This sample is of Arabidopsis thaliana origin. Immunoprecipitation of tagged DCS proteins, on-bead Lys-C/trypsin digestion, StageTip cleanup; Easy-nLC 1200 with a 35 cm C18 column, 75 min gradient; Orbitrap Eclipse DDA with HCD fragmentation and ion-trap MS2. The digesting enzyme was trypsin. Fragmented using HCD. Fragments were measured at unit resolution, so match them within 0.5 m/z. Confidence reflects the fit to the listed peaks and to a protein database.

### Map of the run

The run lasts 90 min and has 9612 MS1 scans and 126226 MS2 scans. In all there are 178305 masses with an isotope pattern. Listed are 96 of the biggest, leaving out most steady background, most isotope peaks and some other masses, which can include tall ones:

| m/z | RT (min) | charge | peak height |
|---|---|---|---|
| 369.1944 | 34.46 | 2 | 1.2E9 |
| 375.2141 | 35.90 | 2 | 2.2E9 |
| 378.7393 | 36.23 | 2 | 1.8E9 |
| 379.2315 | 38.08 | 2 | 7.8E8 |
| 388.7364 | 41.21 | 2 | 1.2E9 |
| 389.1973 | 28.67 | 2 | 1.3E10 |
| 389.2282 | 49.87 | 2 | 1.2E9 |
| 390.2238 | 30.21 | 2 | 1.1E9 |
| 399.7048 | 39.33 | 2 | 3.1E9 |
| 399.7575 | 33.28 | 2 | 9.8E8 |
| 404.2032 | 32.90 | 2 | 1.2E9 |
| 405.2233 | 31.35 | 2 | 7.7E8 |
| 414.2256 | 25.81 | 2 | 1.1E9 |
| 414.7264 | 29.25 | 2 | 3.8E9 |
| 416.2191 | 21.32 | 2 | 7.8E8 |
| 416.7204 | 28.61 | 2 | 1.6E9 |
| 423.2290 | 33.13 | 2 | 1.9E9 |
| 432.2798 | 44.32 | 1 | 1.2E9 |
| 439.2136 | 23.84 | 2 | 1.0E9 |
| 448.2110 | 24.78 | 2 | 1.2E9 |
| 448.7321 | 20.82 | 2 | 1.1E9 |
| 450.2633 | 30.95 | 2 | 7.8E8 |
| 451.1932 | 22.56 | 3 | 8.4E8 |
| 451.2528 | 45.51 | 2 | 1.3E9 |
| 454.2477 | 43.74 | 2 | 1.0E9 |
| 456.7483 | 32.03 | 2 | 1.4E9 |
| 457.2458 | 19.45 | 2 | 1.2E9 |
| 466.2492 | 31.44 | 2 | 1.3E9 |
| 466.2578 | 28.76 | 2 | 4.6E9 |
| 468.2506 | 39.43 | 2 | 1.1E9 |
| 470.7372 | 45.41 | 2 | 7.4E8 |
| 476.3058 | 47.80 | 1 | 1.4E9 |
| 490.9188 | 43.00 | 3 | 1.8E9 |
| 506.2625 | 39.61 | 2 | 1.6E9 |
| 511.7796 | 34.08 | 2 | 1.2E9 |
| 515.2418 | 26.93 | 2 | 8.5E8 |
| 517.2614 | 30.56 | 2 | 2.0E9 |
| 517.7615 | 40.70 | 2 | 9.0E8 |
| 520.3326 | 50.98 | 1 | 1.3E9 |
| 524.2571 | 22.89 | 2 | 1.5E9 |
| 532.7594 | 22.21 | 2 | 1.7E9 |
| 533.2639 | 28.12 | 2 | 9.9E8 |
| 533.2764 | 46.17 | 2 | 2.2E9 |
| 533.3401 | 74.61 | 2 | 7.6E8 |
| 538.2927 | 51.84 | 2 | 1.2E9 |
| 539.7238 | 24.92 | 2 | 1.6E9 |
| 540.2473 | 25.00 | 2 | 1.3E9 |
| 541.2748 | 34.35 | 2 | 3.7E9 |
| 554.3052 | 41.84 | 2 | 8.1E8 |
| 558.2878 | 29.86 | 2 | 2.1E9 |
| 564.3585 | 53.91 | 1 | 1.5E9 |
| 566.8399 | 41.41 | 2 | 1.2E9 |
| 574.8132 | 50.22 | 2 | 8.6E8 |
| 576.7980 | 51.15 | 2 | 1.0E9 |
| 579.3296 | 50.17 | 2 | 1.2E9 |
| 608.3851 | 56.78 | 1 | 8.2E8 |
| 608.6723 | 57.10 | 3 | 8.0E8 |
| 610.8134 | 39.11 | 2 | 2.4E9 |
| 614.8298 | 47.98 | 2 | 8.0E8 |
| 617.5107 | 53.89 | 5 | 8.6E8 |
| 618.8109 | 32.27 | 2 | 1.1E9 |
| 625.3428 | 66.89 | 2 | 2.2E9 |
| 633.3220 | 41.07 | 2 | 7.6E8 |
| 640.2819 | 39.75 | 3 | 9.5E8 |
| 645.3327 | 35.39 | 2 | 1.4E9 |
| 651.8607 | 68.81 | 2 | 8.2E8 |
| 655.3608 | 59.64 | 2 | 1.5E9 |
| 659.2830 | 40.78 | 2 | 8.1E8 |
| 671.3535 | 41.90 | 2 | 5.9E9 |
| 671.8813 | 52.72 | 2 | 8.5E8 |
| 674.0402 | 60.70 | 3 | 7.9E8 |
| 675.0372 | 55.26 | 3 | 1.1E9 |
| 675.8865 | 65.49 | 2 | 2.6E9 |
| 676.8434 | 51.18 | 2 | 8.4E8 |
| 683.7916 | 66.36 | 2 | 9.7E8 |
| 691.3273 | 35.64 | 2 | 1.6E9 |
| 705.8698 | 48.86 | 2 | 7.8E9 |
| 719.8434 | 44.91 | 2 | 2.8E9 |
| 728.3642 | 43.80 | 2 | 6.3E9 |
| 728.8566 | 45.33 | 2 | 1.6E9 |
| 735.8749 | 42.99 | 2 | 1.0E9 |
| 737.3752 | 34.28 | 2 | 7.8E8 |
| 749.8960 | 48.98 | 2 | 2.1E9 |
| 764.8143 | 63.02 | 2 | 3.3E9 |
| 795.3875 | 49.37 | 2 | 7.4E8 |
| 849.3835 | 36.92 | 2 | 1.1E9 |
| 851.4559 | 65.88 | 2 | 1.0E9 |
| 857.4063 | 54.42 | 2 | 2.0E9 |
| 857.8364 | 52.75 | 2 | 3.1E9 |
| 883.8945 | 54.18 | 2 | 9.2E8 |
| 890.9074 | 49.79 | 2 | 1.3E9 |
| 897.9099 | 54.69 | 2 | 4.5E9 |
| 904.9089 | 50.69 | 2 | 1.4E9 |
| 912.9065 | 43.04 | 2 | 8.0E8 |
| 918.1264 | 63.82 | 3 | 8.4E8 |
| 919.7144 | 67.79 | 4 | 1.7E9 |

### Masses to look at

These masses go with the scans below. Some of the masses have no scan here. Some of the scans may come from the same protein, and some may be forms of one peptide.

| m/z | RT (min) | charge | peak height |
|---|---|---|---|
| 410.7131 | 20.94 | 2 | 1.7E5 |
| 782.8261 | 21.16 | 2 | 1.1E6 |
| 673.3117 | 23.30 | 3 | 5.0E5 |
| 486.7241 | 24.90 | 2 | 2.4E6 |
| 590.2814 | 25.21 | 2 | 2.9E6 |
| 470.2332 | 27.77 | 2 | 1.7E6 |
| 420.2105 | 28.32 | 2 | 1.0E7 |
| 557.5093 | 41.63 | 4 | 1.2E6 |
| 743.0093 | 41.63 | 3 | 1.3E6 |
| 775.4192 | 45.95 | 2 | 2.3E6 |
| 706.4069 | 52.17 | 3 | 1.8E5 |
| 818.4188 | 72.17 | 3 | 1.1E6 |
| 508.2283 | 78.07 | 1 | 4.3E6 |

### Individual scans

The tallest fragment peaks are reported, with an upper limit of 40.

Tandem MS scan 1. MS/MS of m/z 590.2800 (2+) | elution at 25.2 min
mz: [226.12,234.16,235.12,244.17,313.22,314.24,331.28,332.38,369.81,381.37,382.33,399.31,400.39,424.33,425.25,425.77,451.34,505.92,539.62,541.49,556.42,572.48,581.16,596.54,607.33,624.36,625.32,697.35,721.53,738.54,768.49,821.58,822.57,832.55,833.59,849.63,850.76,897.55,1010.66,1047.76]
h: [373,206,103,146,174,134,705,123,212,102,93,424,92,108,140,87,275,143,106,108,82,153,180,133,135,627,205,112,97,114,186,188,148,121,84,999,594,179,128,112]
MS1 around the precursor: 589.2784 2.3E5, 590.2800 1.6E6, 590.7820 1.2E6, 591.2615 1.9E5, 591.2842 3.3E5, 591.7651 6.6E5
Best candidate: FNHPQPQPTN, almost certain, 99%
Protein: Zinc finger CCCH domain-containing protein 33 (ZFN1, Q8GXX7)
Interpreted peaks: 234.16: y2 +TN, 331.28: y3 +P, 556.42: y5 +PQ, 399.31: b3 +FNH, 624.36: b5 +PQ, 721.53: b6 +P, 849.63: b7 +Q, 425.25: b7++, 313.22: y3-H2O, 244.17: b2-H2O, 607.33: b5-NH3, 832.55: b7-NH3, 400.39: b3 M+1, 625.32: b5 M+1, 833.59: b7-NH3 M+1, 850.76: b7 M+1

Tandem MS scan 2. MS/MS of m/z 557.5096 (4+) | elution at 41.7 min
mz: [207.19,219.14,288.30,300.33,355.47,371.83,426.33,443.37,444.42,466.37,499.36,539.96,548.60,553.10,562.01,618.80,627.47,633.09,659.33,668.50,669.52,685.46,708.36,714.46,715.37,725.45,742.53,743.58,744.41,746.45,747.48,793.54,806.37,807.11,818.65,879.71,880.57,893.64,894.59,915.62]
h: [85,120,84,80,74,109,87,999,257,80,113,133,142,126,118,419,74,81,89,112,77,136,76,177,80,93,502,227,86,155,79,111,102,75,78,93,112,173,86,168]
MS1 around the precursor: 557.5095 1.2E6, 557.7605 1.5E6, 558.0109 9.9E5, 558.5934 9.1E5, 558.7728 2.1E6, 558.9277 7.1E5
Best candidate: SSGTHFEFVIENHPSDPGNR, almost certain, 99%
Protein: E3 ubiquitin-protein ligase RING1-like (At3g19950, Q8LPN7)
Interpreted peaks: 443.37: y4, 742.53: y7 +PSD, 371.83: y7++, 562.01: y10++ +ENH, 806.37: y14++, 879.71: y15++ +F, 714.46: y19+++, 746.45: b7, 426.33: y4-NH3, 627.47: y6-H2O, 725.45: y7-NH3, 685.46: y18+++ or b19+++, 444.42: y4 M+1, 747.48: b7 M+1

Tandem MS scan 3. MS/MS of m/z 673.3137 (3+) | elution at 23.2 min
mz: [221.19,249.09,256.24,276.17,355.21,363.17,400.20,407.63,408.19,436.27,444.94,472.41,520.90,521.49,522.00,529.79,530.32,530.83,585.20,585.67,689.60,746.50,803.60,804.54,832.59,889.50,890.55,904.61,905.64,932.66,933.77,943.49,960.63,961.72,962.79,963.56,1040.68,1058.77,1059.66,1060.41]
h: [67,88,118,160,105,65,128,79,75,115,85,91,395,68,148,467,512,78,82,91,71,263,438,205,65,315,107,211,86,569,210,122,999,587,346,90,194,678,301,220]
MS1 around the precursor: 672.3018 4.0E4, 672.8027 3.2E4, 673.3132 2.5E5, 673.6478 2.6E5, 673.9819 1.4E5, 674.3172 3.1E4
Best candidate: RQDGSGSGSGAPGTGGGNLETR, highly likely, 90%
Protein: E3 ubiquitin-protein ligase RING1-like (At3g19950, Q8LPN7)
Interpreted peaks: 276.17: y2 +TR, 689.60: y6, 746.50: y7 +G, 803.60: y8 +G, 904.61: y9 +T, 1058.77: y11 +PG, 400.20: b3 +RQD, 832.59: b9, 889.50: b10 +G, 960.63: b11 +A, 943.49: y10-H2O or b11-NH3, 1040.68: y11-H2O or b12-NH3, 804.54: y8 M+1, 890.55: b10 M+1, 905.64: y9 M+1, 1059.66: y11 M+1

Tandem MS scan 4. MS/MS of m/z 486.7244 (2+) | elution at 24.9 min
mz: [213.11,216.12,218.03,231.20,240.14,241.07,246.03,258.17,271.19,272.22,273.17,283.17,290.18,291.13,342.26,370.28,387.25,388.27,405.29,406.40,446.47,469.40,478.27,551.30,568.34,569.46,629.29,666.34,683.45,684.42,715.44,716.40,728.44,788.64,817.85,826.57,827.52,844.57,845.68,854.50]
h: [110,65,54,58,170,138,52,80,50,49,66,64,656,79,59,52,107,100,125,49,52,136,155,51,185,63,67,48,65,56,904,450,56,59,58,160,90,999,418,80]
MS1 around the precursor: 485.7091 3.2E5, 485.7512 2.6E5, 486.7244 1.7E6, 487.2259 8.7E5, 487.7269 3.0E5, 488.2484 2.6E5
Best candidate: KEFYDDR, almost certain, 99%
Protein: UDP-N-acetylmuramoyl-L-alanyl-D-glutamate--2,6-diaminopimelate ligase MurE homolog, chloroplastic (MURE, F4I3P9)
Interpreted peaks: 290.18: y2 +DR, 715.44: y5 +FYD, 844.57: y6 +E, 258.17: b2 +KE, 683.45: b5 +FYD, 273.17: y2-NH3, 240.14: b2-H2O, 666.34: b5-NH3, 387.25: b3-H2O or y3-H2O, 405.29: y3 or b3, 568.34: y4 or b4, 716.40: y5 M+1, 845.68: y6 M+1

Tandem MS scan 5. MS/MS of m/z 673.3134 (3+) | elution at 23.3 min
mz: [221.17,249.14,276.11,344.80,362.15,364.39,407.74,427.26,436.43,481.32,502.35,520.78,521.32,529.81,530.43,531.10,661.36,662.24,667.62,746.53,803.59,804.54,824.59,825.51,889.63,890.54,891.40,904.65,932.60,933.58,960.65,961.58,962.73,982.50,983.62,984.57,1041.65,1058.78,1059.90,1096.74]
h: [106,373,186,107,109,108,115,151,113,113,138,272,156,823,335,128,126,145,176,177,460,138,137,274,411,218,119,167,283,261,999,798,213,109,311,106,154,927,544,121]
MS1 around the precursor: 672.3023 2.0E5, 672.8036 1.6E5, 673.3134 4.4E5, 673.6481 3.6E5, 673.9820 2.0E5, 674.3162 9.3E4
The same precursor as scan 3 and at about the same time. Shared peaks include scan 3's b10, b11, y2, y7, y8, y9 and y11.
Best candidate: RQDGSGSGSGAPGTGGGNLETR, highly likely, 90%
Protein: E3 ubiquitin-protein ligase RING1-like (At3g19950, Q8LPN7)
Interpreted peaks: 276.11: y2 +TR, 746.53: y7, 803.59: y8 +G, 904.65: y9 +T, 1058.78: y11 +PG, 344.80: b7++, 889.63: b10 +GSG, 960.65: b11 +A, 1041.65: y11-NH3, 1096.74: b13-H2O, 667.62: p-H2O+++, 804.54: y8 M+1, 890.54: b10 M+1, 1059.90: y11 M+1

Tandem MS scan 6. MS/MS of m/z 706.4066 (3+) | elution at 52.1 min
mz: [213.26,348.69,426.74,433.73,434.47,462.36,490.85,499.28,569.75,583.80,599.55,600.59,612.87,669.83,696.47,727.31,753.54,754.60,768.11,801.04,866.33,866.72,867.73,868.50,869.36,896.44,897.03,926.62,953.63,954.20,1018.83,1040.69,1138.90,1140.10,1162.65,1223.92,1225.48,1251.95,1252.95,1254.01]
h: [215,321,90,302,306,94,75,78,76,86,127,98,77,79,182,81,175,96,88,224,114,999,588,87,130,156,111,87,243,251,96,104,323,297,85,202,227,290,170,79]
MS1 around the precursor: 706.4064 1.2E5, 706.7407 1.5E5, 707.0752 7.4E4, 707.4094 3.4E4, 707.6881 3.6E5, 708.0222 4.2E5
Best candidate: no confident match

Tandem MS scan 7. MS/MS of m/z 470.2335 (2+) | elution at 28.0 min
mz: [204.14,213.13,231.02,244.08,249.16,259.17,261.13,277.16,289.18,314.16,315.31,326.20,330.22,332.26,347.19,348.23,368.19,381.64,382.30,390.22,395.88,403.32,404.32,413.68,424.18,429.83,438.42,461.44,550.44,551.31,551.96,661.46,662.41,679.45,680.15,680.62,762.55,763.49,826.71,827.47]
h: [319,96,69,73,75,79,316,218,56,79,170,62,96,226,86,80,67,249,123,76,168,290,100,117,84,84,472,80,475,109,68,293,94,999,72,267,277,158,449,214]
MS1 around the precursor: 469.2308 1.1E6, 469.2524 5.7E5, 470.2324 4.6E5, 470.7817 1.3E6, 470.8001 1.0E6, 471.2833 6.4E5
Best candidate: LM[Oxidation]EFAQGK, almost certain, 99%
Protein: Histone deacetylase 5 (HDA5, Q8RX28)
Interpreted peaks: 204.14: y2 +GK, 332.26: y3 +Q, 403.32: y4 +A, 550.44: y5 +F, 679.45: y6 +E, 826.71: y7 +M[Oxidation], 413.68: y7++, 261.13: b2 +LM[Oxidation], 390.22: b3 +E, 314.16: y3-H2O, 315.31: y3-NH3, 661.46: y6-H2O, 461.44: p-H2O++, 404.32: y4 M+1, 551.31: y5 M+1, 662.41: y6-H2O M+1

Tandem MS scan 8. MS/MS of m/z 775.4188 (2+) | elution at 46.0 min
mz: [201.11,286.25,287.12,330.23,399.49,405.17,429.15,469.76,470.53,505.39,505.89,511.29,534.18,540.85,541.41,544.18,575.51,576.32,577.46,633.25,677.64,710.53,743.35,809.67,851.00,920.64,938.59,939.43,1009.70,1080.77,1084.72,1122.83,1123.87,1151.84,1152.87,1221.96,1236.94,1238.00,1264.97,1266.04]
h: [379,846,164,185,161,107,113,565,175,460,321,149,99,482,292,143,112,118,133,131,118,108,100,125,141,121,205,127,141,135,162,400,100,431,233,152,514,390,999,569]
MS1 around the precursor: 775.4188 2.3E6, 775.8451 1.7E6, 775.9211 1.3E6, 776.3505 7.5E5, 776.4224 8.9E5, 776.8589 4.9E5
Best candidate: RPQEVGAAEAAALPVA, highly likely, 90%
Protein: Chloroplast envelope quinone oxidoreductase homolog (CEQORH, Q9SV68)
Interpreted peaks: 286.25: y3 +PVA, 399.49: y4 +L, 541.41: y6 +AA, 511.29: b4, 809.67: b8, 938.59: b9 +E, 1009.70: b10 +A, 505.39: b10++, 1080.77: b11 +A, 540.85: b11++, 1151.84: b12 +A, 1264.97: b13 +L, 633.25: b13++, 920.64: b9-H2O, 710.53: a7, 939.43: b9 M+1, 1152.87: b12 M+1, 1266.04: b13 M+1

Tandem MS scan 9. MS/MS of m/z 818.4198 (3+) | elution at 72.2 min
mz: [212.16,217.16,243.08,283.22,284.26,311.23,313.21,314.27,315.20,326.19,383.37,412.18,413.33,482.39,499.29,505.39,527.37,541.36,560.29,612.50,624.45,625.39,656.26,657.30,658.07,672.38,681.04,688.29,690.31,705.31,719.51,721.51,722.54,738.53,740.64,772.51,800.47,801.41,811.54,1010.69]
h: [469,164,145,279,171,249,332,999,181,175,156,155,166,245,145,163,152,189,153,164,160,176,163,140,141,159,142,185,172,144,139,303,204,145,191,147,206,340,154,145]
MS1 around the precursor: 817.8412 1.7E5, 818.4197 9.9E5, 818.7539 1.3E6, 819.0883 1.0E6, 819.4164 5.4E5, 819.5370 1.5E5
Best candidate: VVNIDDPNAAFFVQQGNPNVPVV, highly likely, 90%
Protein: UDP-N-acetylmuramoyl-L-alanyl-D-glutamate--2,6-diaminopimelate ligase MurE homolog, chloroplastic (MURE, F4I3P9)
Interpreted peaks: 217.16: y2 +VV, 314.27: y3 +P, 413.33: y4 +V, 527.37: y5 +N, 624.45: y6 +P, 738.53: y7 +N, 313.21: b3 +VVN, 541.36: b5 +ID, 656.26: b6 +D, 721.51: y7-NH3

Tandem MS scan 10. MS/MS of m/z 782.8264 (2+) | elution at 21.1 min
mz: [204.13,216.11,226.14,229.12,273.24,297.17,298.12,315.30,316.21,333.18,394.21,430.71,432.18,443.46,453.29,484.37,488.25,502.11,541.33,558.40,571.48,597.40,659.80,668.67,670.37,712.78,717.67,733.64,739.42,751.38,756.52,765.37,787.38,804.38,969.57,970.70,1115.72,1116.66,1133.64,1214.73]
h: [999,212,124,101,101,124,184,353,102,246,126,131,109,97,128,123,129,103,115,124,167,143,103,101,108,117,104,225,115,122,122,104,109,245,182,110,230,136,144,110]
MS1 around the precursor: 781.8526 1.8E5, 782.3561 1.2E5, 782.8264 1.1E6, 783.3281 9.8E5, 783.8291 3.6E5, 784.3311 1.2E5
Best candidate: SQGSQGSGDGQGSVEGQ, highly likely, 90%
Protein: E3 ubiquitin-protein ligase RING1-like (At3g19950, Q8LPN7)
Interpreted peaks: 204.13: y2 +GQ, 333.18: y3 +E, 432.18: y4 +V, 216.11: b2 +SQ, 273.24: b3 +G, 488.25: b5 +SQ, 804.38: b9, 787.38: b9-NH3

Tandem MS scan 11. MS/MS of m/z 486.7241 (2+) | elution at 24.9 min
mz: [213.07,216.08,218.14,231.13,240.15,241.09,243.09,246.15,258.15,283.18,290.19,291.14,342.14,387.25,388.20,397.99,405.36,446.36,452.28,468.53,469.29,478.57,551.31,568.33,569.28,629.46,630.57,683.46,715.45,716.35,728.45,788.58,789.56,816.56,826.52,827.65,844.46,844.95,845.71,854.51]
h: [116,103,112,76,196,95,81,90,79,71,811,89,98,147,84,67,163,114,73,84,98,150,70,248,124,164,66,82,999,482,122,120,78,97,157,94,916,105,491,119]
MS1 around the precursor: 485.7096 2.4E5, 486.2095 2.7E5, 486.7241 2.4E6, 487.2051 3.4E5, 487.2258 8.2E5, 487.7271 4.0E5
Same precursor as scan 4 and at about the same time. Recurring here: that scan's b2, b5, y2, y5 and y6.
Best candidate: KEFYDDR, almost certain, 99%
Protein: UDP-N-acetylmuramoyl-L-alanyl-D-glutamate--2,6-diaminopimelate ligase MurE homolog, chloroplastic (MURE, F4I3P9)
Interpreted peaks: 290.19: y2 +DR, 715.45: y5 +FYD, 844.46: y6 +E, 258.15: b2 +KE, 683.46: b5 +FYD, 240.15: b2-H2O, 387.25: y3-H2O or b3-H2O, 405.36: b3 or y3, 568.33: y4 or b4, 716.35: y5 M+1

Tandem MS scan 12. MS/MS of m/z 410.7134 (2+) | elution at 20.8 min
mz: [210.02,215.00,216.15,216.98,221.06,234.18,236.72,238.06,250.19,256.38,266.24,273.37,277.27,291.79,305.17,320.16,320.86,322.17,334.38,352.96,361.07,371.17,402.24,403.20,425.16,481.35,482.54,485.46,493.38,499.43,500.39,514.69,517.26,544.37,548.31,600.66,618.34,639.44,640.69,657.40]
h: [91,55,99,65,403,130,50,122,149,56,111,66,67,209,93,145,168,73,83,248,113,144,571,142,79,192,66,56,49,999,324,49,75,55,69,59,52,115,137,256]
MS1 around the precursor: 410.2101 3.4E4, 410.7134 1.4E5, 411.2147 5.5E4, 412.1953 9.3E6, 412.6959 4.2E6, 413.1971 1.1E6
Best candidate: YGTPPASK, almost certain, 99%
Protein: E3 ubiquitin-protein ligase RING1-like (At3g19950, Q8LPN7)
Interpreted peaks: 234.18: y2 +SK, 305.17: y3 +A, 402.24: y4 +P, 499.43: y5 +P, 250.19: y5++, 657.40: y7 +GT, 221.06: b2 +YG, 322.17: b3 +T, 216.15: y2-H2O, 403.20: y4 M+1, 500.39: y5 M+1

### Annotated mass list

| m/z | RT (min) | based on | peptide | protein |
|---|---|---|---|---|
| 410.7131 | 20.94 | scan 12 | YGTPPASK | At3g19950 |
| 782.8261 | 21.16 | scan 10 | SQGSQGSGDGQGSVEGQ | At3g19950 |
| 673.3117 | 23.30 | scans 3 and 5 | RQDGSGSGSGAPGTGGGNLETR | At3g19950 |
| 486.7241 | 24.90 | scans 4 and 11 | KEFYDDR | MURE |
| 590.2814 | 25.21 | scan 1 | FNHPQPQPTN | ZFN1 |
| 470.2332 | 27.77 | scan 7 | LM[Oxidation]EFAQGK | HDA5 |
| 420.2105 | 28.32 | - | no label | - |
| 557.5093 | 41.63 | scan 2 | SSGTHFEFVIENHPSDPGNR | At3g19950 |
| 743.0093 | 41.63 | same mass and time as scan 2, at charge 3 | SSGTHFEFVIENHPSDPGNR | At3g19950 |
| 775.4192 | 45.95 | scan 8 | RPQEVGAAEAAALPVA | CEQORH |
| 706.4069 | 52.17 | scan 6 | no label | - |
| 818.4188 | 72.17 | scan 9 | VVNIDDPNAAFFVQQGNPNVPVV | MURE |
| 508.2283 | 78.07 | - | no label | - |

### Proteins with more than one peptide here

- Scans 2, 3, 5, 10 and 12: 4 peptides of E3 ubiquitin-protein ligase RING1-like (At3g19950, Q8LPN7). These scans cover residues 138-157, 186-193, 271-287 and 302-323 of its 328 residues.
- Scans 4, 9 and 11: 2 peptides of UDP-N-acetylmuramoyl-L-alanyl-D-glutamate--2,6-diaminopimelate ligase MurE homolog, chloroplastic (MURE, F4I3P9). These scans cover residues 479-501 and 735-741 of its 772 residues.